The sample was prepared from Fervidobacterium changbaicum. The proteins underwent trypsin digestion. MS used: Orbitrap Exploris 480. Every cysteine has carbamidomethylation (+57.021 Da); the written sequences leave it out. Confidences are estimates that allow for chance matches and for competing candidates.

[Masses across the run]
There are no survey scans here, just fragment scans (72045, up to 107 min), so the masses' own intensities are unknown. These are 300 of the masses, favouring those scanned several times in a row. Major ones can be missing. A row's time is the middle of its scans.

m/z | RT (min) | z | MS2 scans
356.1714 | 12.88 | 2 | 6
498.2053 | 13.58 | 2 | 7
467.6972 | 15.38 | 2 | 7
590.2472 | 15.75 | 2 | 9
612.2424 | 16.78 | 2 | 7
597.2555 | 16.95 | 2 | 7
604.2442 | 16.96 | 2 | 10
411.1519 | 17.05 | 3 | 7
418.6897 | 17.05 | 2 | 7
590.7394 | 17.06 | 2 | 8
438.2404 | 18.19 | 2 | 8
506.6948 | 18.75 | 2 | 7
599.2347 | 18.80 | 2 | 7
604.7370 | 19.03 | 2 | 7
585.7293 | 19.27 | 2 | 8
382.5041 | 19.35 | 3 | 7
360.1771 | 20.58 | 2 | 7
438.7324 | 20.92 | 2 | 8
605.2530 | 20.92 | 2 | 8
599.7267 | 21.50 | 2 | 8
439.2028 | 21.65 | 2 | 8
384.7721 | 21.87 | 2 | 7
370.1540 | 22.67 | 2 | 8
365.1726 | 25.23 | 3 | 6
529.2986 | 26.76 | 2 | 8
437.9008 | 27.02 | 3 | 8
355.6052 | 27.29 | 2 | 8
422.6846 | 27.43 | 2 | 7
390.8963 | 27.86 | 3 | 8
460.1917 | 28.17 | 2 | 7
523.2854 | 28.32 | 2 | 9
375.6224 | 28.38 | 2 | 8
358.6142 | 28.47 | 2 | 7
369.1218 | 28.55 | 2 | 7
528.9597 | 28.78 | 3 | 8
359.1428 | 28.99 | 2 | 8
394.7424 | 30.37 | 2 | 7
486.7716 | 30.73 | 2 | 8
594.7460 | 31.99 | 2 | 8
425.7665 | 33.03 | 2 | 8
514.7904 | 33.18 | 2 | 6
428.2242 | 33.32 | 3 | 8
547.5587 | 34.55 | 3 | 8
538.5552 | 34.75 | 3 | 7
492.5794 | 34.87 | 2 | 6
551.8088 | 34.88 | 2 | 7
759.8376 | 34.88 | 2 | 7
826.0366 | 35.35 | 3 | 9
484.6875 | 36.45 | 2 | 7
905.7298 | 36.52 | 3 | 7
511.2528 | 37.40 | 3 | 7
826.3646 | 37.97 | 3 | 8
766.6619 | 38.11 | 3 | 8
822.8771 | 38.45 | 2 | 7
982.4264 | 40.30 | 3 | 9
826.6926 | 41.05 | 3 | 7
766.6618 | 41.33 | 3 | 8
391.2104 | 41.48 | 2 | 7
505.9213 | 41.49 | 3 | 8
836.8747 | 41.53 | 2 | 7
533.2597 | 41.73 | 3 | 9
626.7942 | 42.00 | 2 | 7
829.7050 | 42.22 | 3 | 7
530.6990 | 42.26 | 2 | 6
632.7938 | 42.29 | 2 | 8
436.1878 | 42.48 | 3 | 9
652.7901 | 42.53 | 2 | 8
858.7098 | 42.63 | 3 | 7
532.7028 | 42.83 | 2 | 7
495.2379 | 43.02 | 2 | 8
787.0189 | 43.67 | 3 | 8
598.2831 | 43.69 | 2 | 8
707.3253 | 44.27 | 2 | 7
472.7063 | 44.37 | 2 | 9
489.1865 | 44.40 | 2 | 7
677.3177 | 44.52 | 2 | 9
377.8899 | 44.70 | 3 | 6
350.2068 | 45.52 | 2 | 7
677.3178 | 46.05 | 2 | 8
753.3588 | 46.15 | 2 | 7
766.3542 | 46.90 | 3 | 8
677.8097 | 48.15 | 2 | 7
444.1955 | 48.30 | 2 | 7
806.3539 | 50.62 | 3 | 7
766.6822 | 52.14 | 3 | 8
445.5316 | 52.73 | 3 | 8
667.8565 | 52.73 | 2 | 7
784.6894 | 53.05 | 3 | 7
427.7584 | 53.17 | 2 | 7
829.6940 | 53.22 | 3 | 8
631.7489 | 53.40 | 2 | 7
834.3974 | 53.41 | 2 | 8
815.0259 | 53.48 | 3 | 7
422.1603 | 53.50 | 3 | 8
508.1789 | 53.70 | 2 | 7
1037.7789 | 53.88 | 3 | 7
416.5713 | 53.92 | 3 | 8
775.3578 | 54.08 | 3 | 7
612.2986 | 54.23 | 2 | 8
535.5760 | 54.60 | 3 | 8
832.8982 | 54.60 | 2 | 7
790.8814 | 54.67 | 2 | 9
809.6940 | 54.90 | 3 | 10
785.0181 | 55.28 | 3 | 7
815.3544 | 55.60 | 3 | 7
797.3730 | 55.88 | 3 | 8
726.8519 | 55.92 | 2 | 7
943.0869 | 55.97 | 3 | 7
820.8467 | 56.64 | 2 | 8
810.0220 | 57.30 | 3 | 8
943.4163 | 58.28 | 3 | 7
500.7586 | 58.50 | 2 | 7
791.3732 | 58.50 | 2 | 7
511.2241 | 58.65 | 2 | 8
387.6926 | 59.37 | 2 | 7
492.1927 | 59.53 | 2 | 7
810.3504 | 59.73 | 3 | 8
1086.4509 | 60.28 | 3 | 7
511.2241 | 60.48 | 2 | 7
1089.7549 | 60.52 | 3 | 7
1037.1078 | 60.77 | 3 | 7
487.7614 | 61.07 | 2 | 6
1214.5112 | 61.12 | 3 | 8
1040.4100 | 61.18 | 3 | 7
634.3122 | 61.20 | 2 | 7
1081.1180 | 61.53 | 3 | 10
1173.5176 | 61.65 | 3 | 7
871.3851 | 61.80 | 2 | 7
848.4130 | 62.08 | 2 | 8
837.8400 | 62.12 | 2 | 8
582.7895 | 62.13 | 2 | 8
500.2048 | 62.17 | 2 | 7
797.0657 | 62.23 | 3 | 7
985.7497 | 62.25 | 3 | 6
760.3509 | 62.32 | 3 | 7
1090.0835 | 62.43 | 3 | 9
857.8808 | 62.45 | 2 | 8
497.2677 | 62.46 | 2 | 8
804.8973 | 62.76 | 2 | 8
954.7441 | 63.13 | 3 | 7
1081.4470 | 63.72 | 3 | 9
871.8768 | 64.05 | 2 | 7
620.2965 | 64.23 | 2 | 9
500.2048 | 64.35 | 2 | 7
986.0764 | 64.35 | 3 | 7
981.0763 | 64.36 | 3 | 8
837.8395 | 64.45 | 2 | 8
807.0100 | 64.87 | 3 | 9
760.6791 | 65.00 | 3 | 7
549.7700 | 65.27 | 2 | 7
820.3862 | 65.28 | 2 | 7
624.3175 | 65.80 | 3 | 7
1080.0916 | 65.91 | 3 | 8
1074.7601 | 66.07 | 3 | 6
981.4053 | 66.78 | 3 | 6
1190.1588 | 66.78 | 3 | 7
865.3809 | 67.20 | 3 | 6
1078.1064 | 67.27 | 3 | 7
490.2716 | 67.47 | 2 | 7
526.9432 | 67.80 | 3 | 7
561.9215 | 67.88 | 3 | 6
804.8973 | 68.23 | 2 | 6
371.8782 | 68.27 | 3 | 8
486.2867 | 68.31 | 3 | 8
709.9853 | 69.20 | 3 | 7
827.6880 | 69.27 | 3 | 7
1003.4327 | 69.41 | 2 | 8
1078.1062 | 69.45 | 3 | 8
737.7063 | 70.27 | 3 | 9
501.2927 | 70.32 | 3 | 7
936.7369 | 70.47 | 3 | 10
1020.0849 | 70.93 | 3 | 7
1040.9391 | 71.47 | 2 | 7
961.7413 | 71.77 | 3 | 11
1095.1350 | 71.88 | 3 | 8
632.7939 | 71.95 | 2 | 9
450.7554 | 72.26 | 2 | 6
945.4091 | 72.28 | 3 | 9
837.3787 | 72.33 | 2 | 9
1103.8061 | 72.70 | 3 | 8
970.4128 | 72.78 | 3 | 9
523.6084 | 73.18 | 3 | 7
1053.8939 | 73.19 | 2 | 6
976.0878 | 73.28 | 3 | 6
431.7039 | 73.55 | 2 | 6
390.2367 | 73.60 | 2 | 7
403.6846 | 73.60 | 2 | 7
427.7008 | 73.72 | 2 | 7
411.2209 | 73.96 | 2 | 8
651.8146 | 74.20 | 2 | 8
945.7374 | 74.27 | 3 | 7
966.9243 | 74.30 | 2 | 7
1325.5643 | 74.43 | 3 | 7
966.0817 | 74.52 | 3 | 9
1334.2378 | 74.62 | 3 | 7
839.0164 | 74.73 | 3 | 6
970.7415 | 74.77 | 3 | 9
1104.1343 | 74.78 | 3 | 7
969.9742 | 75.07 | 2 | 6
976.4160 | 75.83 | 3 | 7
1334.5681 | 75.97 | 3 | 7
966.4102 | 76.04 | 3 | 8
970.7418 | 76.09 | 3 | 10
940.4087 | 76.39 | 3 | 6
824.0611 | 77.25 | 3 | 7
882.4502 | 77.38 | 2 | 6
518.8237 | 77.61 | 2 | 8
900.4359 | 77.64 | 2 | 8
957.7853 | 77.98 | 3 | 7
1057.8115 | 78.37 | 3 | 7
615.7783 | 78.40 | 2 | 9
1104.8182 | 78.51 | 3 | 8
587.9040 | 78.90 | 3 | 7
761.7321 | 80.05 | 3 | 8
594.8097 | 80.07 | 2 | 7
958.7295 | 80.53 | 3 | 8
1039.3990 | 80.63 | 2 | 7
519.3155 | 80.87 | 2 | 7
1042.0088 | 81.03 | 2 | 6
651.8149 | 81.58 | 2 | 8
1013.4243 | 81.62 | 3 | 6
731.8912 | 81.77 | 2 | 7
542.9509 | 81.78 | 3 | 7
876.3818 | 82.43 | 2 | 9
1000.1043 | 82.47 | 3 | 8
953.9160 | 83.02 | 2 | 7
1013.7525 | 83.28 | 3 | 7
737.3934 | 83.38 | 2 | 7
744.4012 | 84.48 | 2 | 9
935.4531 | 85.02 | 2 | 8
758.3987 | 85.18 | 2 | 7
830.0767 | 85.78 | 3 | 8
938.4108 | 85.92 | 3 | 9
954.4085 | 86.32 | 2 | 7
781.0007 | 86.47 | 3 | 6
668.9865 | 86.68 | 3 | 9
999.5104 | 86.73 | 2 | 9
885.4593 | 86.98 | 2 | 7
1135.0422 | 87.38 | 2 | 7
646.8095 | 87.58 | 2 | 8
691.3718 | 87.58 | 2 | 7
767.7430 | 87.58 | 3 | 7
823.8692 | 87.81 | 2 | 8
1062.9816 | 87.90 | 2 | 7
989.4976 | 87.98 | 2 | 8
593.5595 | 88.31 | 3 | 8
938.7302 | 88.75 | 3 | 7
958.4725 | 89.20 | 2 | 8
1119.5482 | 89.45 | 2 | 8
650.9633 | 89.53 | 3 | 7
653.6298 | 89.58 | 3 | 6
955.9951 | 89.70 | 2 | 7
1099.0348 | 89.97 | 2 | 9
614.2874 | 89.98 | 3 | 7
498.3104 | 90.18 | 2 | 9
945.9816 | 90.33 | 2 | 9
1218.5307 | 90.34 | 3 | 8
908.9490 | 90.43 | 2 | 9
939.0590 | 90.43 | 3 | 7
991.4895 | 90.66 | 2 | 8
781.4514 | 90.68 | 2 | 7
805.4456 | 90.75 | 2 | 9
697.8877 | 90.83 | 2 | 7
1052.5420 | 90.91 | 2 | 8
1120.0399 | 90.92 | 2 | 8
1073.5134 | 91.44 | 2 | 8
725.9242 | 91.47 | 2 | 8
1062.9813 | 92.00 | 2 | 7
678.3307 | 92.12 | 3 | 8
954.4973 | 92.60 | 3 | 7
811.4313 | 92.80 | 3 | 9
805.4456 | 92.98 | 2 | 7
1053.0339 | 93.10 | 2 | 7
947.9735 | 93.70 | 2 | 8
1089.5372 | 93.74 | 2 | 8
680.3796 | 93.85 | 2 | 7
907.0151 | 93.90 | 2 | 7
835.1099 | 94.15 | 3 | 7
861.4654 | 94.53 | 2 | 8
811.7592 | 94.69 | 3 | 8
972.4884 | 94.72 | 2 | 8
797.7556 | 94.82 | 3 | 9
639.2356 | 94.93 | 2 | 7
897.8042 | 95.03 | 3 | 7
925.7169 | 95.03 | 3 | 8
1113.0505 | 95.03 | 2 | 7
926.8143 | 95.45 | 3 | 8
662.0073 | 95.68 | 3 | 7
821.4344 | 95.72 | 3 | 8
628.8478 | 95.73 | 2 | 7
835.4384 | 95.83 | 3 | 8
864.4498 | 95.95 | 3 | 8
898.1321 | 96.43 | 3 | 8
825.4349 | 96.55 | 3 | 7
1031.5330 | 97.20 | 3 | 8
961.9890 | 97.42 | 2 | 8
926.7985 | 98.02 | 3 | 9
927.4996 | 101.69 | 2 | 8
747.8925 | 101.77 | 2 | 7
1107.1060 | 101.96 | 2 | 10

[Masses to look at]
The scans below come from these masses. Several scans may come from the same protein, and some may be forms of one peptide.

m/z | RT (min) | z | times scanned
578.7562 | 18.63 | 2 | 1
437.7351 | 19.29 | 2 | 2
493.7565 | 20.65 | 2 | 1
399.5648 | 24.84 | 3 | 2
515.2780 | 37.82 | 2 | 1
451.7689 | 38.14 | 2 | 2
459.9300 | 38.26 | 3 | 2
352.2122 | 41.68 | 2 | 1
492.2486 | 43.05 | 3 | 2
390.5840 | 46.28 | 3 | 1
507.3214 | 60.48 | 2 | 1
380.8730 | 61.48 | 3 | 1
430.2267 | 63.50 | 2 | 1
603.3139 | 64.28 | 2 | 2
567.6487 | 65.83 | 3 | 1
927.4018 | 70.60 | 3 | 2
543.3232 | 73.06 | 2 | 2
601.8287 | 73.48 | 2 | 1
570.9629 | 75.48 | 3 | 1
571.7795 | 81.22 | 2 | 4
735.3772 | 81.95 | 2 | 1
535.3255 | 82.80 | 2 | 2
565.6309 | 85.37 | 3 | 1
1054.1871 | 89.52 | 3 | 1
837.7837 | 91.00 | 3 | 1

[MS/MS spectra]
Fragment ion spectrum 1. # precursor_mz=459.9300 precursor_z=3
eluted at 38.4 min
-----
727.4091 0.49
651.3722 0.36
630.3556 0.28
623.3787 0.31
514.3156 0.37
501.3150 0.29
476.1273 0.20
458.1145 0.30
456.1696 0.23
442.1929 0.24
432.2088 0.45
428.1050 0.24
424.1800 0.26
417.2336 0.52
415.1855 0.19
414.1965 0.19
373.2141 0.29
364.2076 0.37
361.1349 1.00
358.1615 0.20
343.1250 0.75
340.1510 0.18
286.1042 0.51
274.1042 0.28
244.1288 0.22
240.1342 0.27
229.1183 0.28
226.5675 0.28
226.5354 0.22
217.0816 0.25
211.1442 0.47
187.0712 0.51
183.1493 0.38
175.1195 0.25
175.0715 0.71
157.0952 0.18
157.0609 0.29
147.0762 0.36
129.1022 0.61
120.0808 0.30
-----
Sequences that fit:
- RPIFHPENLVR (high, 99%)
Fragment ions: 175.1195 y1 | 501.3150 y4 | 630.3556 y5 | 727.4091 y6 | 364.2076 y6++ | 514.3156 b4 | 651.3722 b5 | 623.3787 a5 | 120.0808 F immonium

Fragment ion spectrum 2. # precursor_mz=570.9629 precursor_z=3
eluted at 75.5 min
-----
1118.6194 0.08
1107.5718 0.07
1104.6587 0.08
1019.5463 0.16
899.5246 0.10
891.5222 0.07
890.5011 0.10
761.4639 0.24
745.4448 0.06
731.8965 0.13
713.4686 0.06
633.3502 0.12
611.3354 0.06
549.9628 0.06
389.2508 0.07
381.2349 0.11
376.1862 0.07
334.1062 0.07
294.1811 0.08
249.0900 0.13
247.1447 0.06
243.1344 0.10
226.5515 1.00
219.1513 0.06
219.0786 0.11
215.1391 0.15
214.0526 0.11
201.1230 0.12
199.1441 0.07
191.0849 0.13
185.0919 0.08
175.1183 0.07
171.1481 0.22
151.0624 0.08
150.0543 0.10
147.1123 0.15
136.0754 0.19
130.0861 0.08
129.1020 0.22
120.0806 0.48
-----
Sequences that fit:
- TM[Oxidation]LELSENLRDVFK (fairly high, 90%)
Fragment ions: 147.1123 y1 | 294.1811 y2 | 1107.5718 y9 | 731.8965 y12++ | 249.0900 b2 | 129.1020 y1-H2O | 130.0861 y1-NH3 | 185.0919 b2-CH4SO | 120.0806 F immonium

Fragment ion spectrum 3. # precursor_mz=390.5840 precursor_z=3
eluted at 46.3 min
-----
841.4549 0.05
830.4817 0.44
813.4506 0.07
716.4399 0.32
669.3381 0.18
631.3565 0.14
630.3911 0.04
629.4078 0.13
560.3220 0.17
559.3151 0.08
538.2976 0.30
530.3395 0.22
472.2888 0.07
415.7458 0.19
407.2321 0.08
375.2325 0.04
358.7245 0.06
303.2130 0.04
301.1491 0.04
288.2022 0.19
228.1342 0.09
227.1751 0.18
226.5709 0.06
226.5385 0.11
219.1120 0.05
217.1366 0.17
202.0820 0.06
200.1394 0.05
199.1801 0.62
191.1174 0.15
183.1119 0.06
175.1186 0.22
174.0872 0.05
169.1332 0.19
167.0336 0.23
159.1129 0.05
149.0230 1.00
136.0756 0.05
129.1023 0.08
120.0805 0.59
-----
Sequences that fit:
- LLINSVNIKR (high, 99%)
Fragment ions: 175.1186 y1 | 303.2130 y2 | 530.3395 y4 | 629.4078 y5 | 716.4399 y6 | 358.7245 y6++ | 830.4817 y7 | 415.7458 y7++ | 472.2888 y8++ | 227.1751 b2 | 200.1394 y3-NH3++ | 813.4506 y7-NH3 | 407.2321 y7-NH3++ | 199.1801 a2 | 301.1491 int NSV

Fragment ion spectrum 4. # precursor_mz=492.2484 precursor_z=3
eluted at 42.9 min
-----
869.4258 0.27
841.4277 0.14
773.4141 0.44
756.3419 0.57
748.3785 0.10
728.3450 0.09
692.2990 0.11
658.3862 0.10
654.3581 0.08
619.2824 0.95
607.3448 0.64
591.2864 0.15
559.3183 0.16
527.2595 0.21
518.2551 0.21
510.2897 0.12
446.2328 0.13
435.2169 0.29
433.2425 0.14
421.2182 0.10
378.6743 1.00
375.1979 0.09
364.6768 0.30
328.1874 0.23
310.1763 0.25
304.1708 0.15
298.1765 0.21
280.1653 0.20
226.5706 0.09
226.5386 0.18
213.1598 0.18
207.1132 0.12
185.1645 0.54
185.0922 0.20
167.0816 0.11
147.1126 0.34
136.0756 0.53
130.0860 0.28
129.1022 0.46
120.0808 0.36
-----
Sequences that fit: unknown

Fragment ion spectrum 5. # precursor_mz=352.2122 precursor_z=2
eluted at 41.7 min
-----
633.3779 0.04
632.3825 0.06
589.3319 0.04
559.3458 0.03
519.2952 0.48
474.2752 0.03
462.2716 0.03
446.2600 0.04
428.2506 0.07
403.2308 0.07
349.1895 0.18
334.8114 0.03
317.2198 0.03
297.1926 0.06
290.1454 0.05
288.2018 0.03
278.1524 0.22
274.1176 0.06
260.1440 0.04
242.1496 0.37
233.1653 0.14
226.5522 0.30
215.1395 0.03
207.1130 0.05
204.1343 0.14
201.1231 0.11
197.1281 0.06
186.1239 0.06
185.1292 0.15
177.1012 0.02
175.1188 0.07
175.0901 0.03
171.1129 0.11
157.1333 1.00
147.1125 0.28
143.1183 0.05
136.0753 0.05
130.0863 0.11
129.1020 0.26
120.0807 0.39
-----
Sequences that fit:
- ALGLAMK (high, 99%)
Fragment ions: 147.1125 y1 | 278.1524 y2 | 349.1895 y3 | 462.2716 y4 | 519.2952 y5 | 632.3825 y6 | 185.1292 b2 | 242.1496 b3 | 129.1020 y1-H2O | 130.0863 y1-NH3 | 260.1440 y2-H2O | 157.1333 a2 | 143.1183 int LG-CO | 171.1129 int LG

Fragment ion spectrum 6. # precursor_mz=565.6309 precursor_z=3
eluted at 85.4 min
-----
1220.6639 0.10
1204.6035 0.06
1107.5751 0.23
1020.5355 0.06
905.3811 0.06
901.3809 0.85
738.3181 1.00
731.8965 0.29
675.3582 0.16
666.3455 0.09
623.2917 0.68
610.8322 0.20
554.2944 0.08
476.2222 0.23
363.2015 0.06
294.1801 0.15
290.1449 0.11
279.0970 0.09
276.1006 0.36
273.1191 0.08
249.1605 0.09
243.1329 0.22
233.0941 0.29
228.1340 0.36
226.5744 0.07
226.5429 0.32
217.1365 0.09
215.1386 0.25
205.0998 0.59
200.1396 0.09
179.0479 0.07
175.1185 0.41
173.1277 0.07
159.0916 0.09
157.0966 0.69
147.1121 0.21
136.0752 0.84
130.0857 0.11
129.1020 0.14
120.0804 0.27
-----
Relative to scan 2, the neutral mass is about 16.00 Da lighter. The peaks in common include scan 2's y1, y2, y9 and y12++. Moved by the same mass: that scan's b2 to 233.0941.
Sequences that fit:
- TMLELSENLRDVFK (high, 99%)
Fragment ions: 147.1121 y1 | 294.1801 y2 | 1020.5355 y8 | 1107.5751 y9 | 554.2944 y9++ | 1220.6639 y10 | 610.8322 y10++ | 675.3582 y11++ | 731.8965 y12++ | 233.0941 b2 | 129.1020 y1-H2O | 130.0857 y1-NH3 | 666.3455 y11-H2O++ | 205.0998 a2 | 120.0804 F immonium

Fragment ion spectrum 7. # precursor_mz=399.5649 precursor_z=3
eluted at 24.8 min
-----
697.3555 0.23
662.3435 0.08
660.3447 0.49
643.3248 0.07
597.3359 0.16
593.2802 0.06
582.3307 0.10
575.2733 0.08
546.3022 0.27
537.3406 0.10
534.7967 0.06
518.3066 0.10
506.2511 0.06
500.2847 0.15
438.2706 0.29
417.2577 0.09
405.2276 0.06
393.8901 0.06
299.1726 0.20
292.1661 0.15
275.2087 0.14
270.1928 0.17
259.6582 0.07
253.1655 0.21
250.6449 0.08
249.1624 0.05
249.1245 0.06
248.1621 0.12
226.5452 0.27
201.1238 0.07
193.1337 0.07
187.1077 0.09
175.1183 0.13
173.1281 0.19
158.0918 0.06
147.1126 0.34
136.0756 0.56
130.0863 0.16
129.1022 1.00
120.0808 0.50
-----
Sequences that fit:
- IRFENVYKK (high, 99%)
Fragment ions: 147.1126 y1 | 275.2087 y2 | 438.2706 y3 | 537.3406 y4 | 270.1928 b2 | 417.2577 b3 | 546.3022 b4 | 660.3447 b5 | 129.1022 y1-H2O | 130.0863 y1-NH3 | 253.1655 b2-NH3 | 643.3248 b5-NH3 | 518.3066 a4 | 393.8901 parent-NH3+++ | 292.1661 int YK | 120.0808 F immonium | 136.0756 Y immonium

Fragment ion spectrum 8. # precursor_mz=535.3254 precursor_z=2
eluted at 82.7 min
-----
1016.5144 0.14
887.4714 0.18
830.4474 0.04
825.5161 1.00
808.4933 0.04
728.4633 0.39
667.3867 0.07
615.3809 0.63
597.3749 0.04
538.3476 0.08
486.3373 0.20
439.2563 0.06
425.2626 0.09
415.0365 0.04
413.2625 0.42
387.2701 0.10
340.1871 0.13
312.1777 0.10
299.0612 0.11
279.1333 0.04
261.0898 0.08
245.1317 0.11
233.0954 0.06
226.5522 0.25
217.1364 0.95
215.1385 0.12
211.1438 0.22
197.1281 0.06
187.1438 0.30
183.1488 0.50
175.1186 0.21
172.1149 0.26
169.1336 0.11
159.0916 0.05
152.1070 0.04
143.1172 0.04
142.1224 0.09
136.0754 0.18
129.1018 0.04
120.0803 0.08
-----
Sequences that fit:
- MIPLEVIVR (high, 99%)
Fragment ions: 175.1186 y1 | 387.2701 y3 | 486.3373 y4 | 615.3809 y5 | 728.4633 y6 | 825.5161 y7 | 413.2625 y7++ | 245.1317 b2 | 597.3749 y5-H2O | 808.4933 y7-NH3 | 217.1364 a2 | 183.1488 int IP-CO | 211.1438 int IP | 340.1871 int PLE | 439.2563 int PLEV

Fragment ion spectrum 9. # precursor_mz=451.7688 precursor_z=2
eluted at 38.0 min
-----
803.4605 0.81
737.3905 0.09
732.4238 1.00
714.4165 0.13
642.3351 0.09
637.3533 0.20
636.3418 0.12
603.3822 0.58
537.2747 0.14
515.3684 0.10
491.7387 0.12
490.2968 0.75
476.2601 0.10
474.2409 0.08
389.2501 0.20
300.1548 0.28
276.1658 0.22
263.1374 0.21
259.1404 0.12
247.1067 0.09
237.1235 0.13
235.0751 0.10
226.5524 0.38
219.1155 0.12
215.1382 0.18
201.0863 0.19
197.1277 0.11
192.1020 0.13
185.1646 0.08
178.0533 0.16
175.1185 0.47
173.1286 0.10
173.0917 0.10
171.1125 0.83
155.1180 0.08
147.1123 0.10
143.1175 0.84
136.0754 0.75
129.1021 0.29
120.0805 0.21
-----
Sequences that fit:
- VAEITITR (high, 99%)
Fragment ions: 175.1185 y1 | 276.1658 y2 | 389.2501 y3 | 490.2968 y4 | 603.3822 y5 | 732.4238 y6 | 803.4605 y7 | 171.1125 b2 | 300.1548 b3 | 259.1404 y2-NH3 | 714.4165 y6-H2O | 143.1175 a2 | 173.0917 int AE-CO | 197.1277 int IT-H2O | 201.0863 int AE | 215.1382 int IT

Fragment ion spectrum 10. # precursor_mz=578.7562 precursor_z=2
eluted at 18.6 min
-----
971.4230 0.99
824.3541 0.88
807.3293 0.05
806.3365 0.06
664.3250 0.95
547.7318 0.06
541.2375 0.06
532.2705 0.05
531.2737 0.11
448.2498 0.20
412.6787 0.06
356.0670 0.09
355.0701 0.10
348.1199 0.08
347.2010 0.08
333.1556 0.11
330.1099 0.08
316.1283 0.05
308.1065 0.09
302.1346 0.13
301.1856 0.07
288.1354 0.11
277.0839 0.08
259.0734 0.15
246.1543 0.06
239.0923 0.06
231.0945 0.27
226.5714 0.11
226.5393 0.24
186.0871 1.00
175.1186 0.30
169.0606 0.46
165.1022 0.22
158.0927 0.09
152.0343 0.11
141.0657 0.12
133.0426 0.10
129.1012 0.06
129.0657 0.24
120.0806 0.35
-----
Sequences that fit:
- GQFCSETTAR (high, 99%)
Fragment ions: 175.1186 y1 | 246.1543 y2 | 347.2010 y3 | 448.2498 y4 | 664.3250 y6 | 824.3541 y7 | 412.6787 y7++ | 971.4230 y8 | 186.0871 b2 | 333.1556 b3 | 806.3365 y7-H2O | 807.3293 y7-NH3 | 541.2375 y9-H2O++ | 169.0606 b2-NH3 | 316.1283 b3-NH3 | 158.0927 a2 | 308.1065 int FC | 120.0806 F immonium | 133.0426 C(cam) immonium

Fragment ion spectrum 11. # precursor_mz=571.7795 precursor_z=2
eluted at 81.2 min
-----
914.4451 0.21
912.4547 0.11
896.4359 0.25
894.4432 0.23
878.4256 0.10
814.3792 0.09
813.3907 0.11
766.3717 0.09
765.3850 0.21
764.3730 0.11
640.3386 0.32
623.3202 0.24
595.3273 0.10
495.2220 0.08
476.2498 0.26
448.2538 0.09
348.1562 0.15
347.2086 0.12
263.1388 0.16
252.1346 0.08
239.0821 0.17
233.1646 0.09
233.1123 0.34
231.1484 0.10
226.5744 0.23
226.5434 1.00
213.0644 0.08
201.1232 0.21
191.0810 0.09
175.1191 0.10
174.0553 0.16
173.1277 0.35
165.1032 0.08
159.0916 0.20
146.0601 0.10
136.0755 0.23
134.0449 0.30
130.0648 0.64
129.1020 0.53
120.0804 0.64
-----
Sequences that fit: no confident match

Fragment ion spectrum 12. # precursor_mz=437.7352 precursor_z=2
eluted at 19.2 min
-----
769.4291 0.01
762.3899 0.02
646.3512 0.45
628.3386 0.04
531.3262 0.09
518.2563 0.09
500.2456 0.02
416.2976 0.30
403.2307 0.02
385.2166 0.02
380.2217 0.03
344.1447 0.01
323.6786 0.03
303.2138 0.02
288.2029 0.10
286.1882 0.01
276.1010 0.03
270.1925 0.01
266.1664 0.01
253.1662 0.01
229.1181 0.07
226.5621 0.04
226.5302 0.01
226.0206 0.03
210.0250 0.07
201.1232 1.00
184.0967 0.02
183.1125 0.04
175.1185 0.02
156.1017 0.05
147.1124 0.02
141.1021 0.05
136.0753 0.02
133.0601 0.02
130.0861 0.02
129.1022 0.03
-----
Sequences that fit:
- DIDDIKR (medium, 75%)
Fragment ions: 175.1185 y1 | 303.2138 y2 | 416.2976 y3 | 531.3262 y4 | 266.1664 y4++ | 646.3512 y5 | 323.6786 y5++ | 380.2217 y6++ | 229.1181 b2 | 344.1447 b3 | 286.1882 y2-NH3 | 628.3386 y5-H2O | 201.1232 a2

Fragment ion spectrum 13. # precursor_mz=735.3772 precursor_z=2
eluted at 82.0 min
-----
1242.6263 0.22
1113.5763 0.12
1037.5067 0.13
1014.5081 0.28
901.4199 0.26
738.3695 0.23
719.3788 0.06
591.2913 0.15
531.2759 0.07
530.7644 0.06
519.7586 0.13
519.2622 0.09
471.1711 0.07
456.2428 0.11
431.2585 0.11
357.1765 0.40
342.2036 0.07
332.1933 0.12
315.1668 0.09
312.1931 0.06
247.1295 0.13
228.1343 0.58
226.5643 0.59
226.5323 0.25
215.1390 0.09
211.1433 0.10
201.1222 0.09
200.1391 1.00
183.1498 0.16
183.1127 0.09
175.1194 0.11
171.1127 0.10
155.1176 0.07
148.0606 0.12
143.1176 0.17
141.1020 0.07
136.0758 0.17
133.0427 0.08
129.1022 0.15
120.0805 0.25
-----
Sequences that fit:
- NIEVLYFCVQGK (high, 99%)
Fragment ions: 332.1933 y3 | 431.2585 y4 | 591.2913 y5 | 901.4199 y7 | 1014.5081 y8 | 1113.5763 y9 | 1242.6263 y10 | 228.1343 b2 | 357.1765 b3 | 456.2428 b4 | 129.1022 y1-H2O | 315.1668 y3-NH3 | 200.1391 a2 | 342.2036 int IEV | 471.1711 int YFC | 120.0805 F immonium | 133.0427 C(cam) immonium | 136.0758 Y immonium

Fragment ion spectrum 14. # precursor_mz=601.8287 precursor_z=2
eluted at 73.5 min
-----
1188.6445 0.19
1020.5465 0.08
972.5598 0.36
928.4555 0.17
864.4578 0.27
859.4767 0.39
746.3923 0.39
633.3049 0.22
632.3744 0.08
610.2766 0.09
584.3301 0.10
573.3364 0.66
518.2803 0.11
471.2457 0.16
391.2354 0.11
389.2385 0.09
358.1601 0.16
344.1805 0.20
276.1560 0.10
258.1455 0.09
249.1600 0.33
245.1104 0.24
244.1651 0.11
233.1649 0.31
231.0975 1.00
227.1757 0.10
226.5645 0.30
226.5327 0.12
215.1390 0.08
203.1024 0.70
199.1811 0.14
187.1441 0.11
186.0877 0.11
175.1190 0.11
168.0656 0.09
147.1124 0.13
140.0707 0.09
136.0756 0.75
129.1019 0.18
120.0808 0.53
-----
Sequences that fit:
- TELLIDEIEK (high, 99%)
Fragment ions: 147.1124 y1 | 276.1560 y2 | 389.2385 y3 | 518.2803 y4 | 633.3049 y5 | 746.3923 y6 | 859.4767 y7 | 972.5598 y8 | 231.0975 b2 | 344.1805 b3 | 129.1019 y1-H2O | 258.1455 y2-H2O | 203.1024 a2 | 358.1601 int IDE | 471.2457 int LIDE

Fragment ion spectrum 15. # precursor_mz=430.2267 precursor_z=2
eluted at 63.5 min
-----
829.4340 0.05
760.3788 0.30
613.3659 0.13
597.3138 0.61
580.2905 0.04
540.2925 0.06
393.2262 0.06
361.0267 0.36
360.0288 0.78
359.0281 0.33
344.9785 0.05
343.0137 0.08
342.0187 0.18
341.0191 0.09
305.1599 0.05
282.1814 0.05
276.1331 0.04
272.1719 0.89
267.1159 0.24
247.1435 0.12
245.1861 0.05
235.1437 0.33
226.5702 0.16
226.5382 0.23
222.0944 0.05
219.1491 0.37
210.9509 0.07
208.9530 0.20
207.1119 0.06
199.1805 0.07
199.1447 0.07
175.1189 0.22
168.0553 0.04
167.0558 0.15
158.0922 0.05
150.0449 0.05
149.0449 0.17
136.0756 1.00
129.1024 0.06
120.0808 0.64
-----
Sequences that fit:
- VYGFAFR (high, 99%)
Fragment ions: 175.1189 y1 | 393.2262 y3 | 540.2925 y4 | 597.3138 y5 | 760.3788 y6 | 158.0922 y1-NH3 | 305.1599 y2-NH3 | 580.2905 y5-NH3 | 235.1437 a2 | 276.1331 int GFA | 120.0808 F immonium | 136.0756 Y immonium

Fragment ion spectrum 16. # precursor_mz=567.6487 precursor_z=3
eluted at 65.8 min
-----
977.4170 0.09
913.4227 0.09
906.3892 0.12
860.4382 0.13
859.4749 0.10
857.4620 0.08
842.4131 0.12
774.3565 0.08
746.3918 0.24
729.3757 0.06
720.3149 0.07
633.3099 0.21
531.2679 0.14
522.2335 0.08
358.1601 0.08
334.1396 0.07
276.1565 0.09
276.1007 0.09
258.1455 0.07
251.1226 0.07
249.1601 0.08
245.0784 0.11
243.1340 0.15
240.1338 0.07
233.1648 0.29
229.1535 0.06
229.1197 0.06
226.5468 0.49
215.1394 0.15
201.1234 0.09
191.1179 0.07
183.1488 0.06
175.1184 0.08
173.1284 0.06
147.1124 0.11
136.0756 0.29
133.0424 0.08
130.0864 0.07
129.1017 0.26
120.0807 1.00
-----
Relative to scan 14, the neutral mass is about 498.28 Da heavier. Shared peaks include that scan's y1, y2, y5, y6 and y7. Moved by the same mass: that scan's b2 to 729.3757 (b6 here).
Sequences that fit:
- IEQKTELLIDEIEK (high, 99%)
Fragment ions: 147.1124 y1 | 276.1565 y2 | 633.3099 y5 | 746.3918 y6 | 859.4749 y7 | 243.1340 b2 | 729.3757 b6 | 129.1017 y1-H2O | 130.0864 y1-NH3 | 258.1455 y2-H2O | 215.1394 a2 | 358.1601 int IDE

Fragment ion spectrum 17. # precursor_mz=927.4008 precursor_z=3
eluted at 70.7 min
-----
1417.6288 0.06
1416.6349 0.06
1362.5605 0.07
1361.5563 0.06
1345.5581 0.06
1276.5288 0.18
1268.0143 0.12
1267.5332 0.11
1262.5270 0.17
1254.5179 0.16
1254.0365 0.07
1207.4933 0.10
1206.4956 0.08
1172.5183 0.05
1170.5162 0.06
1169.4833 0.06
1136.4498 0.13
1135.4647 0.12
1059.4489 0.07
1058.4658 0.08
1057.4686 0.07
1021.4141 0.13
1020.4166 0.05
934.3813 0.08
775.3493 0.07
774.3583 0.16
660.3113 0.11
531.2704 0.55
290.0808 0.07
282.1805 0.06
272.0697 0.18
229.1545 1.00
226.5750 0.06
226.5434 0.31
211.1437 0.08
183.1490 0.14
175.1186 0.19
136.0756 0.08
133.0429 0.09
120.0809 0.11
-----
Sequences that fit: no confident match

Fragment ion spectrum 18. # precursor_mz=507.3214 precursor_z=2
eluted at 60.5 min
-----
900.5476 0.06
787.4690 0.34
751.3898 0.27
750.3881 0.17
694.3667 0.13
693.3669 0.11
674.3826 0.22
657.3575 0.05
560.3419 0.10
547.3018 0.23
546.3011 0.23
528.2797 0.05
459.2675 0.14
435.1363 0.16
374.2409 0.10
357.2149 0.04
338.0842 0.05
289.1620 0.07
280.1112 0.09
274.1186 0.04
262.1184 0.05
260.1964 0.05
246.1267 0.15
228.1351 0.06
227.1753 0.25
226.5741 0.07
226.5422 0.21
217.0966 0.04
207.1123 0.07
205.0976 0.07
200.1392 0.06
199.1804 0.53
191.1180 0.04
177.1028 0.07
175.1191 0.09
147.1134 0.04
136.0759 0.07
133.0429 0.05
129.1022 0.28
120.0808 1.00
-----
Relative to scan 3, the neutral mass is about 156.10 Da lighter. Recurring here: scan 3's b2. Moved by the same mass: that scan's y2 to 147.1134 (y1 here), y4 to 374.2409 (y3 here), y6 to 560.3419 (y5 here), y7 to 674.3826 (y6 here).
Sequences that fit:
- LLINSVNIK (high, 99%)
Fragment ions: 147.1134 y1 | 260.1964 y2 | 374.2409 y3 | 560.3419 y5 | 674.3826 y6 | 787.4690 y7 | 900.5476 y8 | 227.1753 b2 | 129.1022 y1-H2O | 357.2149 y3-NH3 | 657.3575 y6-NH3 | 199.1804 a2

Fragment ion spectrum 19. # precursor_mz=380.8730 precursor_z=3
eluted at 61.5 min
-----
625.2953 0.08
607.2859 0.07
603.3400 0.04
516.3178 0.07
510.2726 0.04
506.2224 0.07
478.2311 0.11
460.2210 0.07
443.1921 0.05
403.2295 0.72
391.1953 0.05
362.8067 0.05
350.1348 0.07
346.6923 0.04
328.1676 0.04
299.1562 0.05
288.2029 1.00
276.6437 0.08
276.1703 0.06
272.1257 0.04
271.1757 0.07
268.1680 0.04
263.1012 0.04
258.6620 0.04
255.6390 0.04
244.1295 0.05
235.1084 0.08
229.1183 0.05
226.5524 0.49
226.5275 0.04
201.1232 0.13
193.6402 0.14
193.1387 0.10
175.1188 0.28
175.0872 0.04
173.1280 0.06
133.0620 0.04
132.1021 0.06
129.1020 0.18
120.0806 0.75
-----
Sequences that fit:
- KDFDSFLLR (medium, 75%)
Fragment ions: 175.1188 y1 | 288.2029 y2 | 244.1295 b2 | 391.1953 b3 | 506.2224 b4 | 271.1757 y2-NH3 | 478.2311 a4 | 235.1084 int SF | 263.1012 int DF | 350.1348 int FDS | 120.0806 F immonium

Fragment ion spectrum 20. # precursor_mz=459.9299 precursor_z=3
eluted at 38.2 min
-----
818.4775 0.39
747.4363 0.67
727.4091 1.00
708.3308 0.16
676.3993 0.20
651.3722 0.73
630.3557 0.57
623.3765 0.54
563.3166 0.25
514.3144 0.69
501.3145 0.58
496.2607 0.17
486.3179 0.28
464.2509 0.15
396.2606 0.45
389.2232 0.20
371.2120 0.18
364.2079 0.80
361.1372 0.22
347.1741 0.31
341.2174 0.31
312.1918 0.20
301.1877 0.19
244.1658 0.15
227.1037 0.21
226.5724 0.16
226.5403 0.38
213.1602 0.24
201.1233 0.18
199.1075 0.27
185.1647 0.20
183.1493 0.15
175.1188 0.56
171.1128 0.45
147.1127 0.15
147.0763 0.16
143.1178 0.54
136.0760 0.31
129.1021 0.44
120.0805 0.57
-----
Same precursor as scan 1 and at about the same time. The peaks in common include that scan's b4, b5, y1, y4, y5, y6 and y6++.
Sequences that fit:
- RPIFHPENLVR (high, 99%)
Fragment ions: 175.1188 y1 | 501.3145 y4 | 630.3557 y5 | 727.4091 y6 | 364.2079 y6++ | 514.3144 b4 | 651.3722 b5 | 496.2607 b8++ | 486.3179 a4 | 623.3765 a5 | 120.0805 F immonium
Further peaks fit a co-eluting peptide: VAAIVYGPK, charge 2, m/z 459.28; its peaks: 147.1127 y1 | 171.1128 b2 | 244.1658 y2 | 301.1877 y3 | 464.2509 y4 | 563.3166 y5 | 676.3993 y6 | 747.4363 y7 | 818.4775 y8

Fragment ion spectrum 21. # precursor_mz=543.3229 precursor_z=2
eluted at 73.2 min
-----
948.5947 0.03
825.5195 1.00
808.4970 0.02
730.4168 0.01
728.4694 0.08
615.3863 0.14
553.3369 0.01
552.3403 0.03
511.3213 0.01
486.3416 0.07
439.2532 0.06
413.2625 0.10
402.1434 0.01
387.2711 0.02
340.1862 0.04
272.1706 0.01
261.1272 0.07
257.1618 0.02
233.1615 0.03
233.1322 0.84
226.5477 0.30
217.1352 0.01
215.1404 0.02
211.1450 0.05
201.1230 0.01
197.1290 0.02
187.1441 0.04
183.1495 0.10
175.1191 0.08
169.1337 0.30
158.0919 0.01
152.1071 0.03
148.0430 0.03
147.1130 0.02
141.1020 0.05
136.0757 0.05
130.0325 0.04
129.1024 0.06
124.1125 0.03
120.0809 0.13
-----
Relative to scan 8, this peptide measures about 16.00 Da heavier. The peaks in common include scan 8's y1, y3, y4, y5, y6, y7 and y7++. Moved by the same mass: scan 8's b2 to 261.1272.
Sequences that fit:
- M[Oxidation]IPLEVIVR (high, 99%)
Fragment ions: 175.1191 y1 | 387.2711 y3 | 486.3416 y4 | 615.3863 y5 | 728.4694 y6 | 825.5195 y7 | 413.2625 y7++ | 261.1272 b2 | 158.0919 y1-NH3 | 257.1618 y2-NH3 | 808.4970 y7-NH3 | 197.1290 b2-CH4SO | 233.1322 a2 | 511.3213 parent-CH4SO++ | 183.1495 int IP-CO | 211.1450 int IP | 340.1862 int PLE | 439.2532 int PLEV | 552.3403 int PLEVI

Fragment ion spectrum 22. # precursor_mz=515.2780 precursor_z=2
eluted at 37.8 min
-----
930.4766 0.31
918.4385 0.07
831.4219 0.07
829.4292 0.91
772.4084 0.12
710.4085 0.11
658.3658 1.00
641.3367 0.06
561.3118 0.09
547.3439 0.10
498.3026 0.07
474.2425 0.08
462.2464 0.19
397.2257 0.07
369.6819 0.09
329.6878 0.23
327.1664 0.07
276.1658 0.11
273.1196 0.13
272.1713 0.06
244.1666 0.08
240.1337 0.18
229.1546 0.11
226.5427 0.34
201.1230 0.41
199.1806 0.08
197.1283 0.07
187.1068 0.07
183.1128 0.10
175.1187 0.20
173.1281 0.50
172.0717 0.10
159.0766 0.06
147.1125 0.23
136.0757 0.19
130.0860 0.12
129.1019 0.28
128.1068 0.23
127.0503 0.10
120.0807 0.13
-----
Sequences that fit:
- VTGNPVWTR (high, 99%)
Fragment ions: 175.1187 y1 | 276.1658 y2 | 462.2464 y3 | 561.3118 y4 | 658.3658 y5 | 329.6878 y5++ | 772.4084 y6 | 829.4292 y7 | 930.4766 y8 | 201.1230 b2 | 641.3367 y5-NH3 | 183.1128 b2-H2O | 240.1337 b3-H2O | 173.1281 a2 | 159.0766 int TG | 172.0717 int GN | 197.1283 int PV | 273.1196 int TGN

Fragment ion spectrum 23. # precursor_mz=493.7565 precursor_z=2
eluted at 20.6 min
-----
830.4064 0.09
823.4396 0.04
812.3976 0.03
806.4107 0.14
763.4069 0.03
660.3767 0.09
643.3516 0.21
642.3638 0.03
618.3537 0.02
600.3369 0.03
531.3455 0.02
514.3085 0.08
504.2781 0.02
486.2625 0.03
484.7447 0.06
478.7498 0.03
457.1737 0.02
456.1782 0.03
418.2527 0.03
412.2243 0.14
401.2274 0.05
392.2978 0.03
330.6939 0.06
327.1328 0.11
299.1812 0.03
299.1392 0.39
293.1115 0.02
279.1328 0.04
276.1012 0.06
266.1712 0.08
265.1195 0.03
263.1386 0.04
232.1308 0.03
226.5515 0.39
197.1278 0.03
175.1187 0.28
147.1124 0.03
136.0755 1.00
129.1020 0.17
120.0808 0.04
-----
Sequences that fit:
- YYELSRR (high, 99%)
Fragment ions: 175.1187 y1 | 418.2527 y3 | 266.1712 y4++ | 660.3767 y5 | 330.6939 y5++ | 823.4396 y6 | 412.2243 y6++ | 327.1328 b2 | 456.1782 b3 | 812.3976 b6 | 401.2274 y3-NH3 | 514.3085 y4-NH3 | 642.3638 y5-H2O | 643.3516 y5-NH3 | 806.4107 y6-NH3 | 299.1392 a2 | 484.7447 parent-H2O++ | 265.1195 int YE-CO | 293.1115 int YE | 136.0755 Y immonium

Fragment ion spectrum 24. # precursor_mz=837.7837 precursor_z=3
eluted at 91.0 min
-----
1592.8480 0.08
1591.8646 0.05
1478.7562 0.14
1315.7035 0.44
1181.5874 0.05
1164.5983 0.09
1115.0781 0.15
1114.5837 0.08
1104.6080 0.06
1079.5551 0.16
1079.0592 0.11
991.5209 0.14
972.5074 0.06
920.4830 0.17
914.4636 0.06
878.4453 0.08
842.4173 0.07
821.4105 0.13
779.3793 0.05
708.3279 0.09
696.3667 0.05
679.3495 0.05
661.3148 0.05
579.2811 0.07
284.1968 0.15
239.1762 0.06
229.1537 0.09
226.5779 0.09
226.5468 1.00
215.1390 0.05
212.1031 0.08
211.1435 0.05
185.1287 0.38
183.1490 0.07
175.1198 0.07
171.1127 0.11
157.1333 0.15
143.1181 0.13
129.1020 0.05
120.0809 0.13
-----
Sequences that fit:
- IAVAGGVTGGHLYPNLAVLEEFQR (high, 99%)
Fragment ions: 175.1198 y1 | 579.2811 y4 | 708.3279 y5 | 821.4105 y6 | 991.5209 y8 | 1104.6080 y9 | 1315.7035 y11 | 1478.7562 y12 | 972.5074 y17++ | 1079.0592 y20++ | 1114.5837 y21++ | 185.1287 b2 | 284.1968 b3 | 920.4830 b11 | 1591.8646 b17 | 157.1333 a2 | 143.1181 int AV-CO | 171.1127 int AV | 212.1031 int PN | 120.0809 F immonium | 1079.5551 y20++ M+1 | 1115.0781 y21++ M+1

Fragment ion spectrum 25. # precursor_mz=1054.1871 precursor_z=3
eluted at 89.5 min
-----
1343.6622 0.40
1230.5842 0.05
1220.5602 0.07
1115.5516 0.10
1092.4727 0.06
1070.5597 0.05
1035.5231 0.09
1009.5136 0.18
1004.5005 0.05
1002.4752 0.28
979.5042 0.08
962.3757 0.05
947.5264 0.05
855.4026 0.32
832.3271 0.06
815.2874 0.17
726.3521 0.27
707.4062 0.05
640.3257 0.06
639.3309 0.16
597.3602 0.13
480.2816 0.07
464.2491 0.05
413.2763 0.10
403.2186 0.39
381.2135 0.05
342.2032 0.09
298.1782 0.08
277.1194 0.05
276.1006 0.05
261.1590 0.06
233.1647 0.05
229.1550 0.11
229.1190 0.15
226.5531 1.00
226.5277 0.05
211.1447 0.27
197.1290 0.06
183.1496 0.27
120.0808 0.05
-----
Sequences that fit: none found

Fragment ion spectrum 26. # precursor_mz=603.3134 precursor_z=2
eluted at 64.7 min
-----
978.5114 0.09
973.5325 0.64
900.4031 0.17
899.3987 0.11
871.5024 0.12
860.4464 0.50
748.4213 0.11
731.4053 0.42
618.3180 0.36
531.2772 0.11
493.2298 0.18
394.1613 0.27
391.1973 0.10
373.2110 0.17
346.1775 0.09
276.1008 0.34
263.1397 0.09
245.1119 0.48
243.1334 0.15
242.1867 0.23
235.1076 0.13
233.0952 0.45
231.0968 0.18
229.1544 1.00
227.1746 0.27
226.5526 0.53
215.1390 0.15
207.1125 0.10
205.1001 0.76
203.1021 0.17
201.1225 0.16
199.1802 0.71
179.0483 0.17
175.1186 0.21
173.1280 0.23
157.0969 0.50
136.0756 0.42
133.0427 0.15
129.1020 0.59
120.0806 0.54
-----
Against scan 6, this peptide measures about 489.26 Da lighter. Shared peaks include that scan's b2. Shifted by that mass: that scan's y9 to 618.3180 (y5 here), y10 to 731.4053 (y6 here).
Sequences that fit:
- TMLELSENLR (high, 99%)
Fragment ions: 175.1186 y1 | 618.3180 y5 | 731.4053 y6 | 860.4464 y7 | 973.5325 y8 | 233.0952 b2 | 346.1775 b3 | 900.4031 b8-H2O | 205.1001 a2

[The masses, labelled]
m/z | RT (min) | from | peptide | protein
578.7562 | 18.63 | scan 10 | GQFCSETTAR | purC
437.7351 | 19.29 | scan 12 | DIDDIKR (uncertain) | -
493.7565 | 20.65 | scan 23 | YYELSRR | DUF155 domain-containing protein (A0AAE5X9P9)
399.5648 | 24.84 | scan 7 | IRFENVYKK | MFS transporter (A0AAE6CD28)
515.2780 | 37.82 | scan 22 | VTGNPVWTR | murG
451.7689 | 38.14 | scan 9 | VAEITITR | Thioesterase (A0ABX5QQJ3)
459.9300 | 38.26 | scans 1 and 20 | RPIFHPENLVR | murG
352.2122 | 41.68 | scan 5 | ALGLAMK | DUF155 domain-containing protein (A0AAE5X9P9)
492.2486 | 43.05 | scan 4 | unlabelled | -
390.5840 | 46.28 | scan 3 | LLINSVNIKR | murG
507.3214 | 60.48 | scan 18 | LLINSVNIK | murG
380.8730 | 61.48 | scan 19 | KDFDSFLLR (uncertain) | -
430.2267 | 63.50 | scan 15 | VYGFAFR | -
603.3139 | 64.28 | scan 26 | TMLELSENLR | MFS transporter (A0AAE6CD28)
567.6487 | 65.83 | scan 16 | IEQKTELLIDEIEK | DUF155 domain-containing protein (A0AAE5X9P9)
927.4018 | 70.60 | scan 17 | unlabelled | -
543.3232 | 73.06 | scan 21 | M[Oxidation]IPLEVIVR | purC
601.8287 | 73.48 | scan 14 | TELLIDEIEK | DUF155 domain-containing protein (A0AAE5X9P9)
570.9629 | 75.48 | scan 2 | TM[Oxidation]LELSENLRDVFK | MFS transporter (A0AAE6CD28)
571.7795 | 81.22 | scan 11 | unlabelled | -
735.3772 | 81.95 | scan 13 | NIEVLYFCVQGK | murG
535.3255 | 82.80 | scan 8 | MIPLEVIVR | purC
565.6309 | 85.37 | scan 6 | TMLELSENLRDVFK | MFS transporter (A0AAE6CD28)
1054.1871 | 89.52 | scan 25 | unlabelled | -
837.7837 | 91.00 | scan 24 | IAVAGGVTGGHLYPNLAVLEEFQR | murG

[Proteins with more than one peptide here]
- Scans 1, 3, 13, 18, 20, 22 and 24: 6 peptides of UDP-N-acetylglucosamine--N-acetylmuramyl-(pentapeptide) pyrophosphoryl-undecaprenol N-acetylglucosamine transferase (murG, A0ABX5QST1). These scans cover residues 14-37, 40-51, 76-86, 90-99 and 175-183 of its 350 residues.
- Scans 2, 6, 7 and 26: 3 peptides of MFS transporter (CBS1_01875, A0AAE6CD28). These scans cover residues 205-227 of its 423 residues.
- Scans 5, 14, 16 and 23: 4 peptides of DUF155 domain-containing protein (CBS1_01425, A0AAE5X9P9). These scans cover residues 129-142, 156-162 and 199-205 of its 256 residues.
- Scans 8, 10 and 21: 2 peptides of Phosphoribosylaminoimidazole-succinocarboxamide synthase (purC, A0ABX5QSA2). These scans cover residues 46-55 and 85-93 of its 235 residues.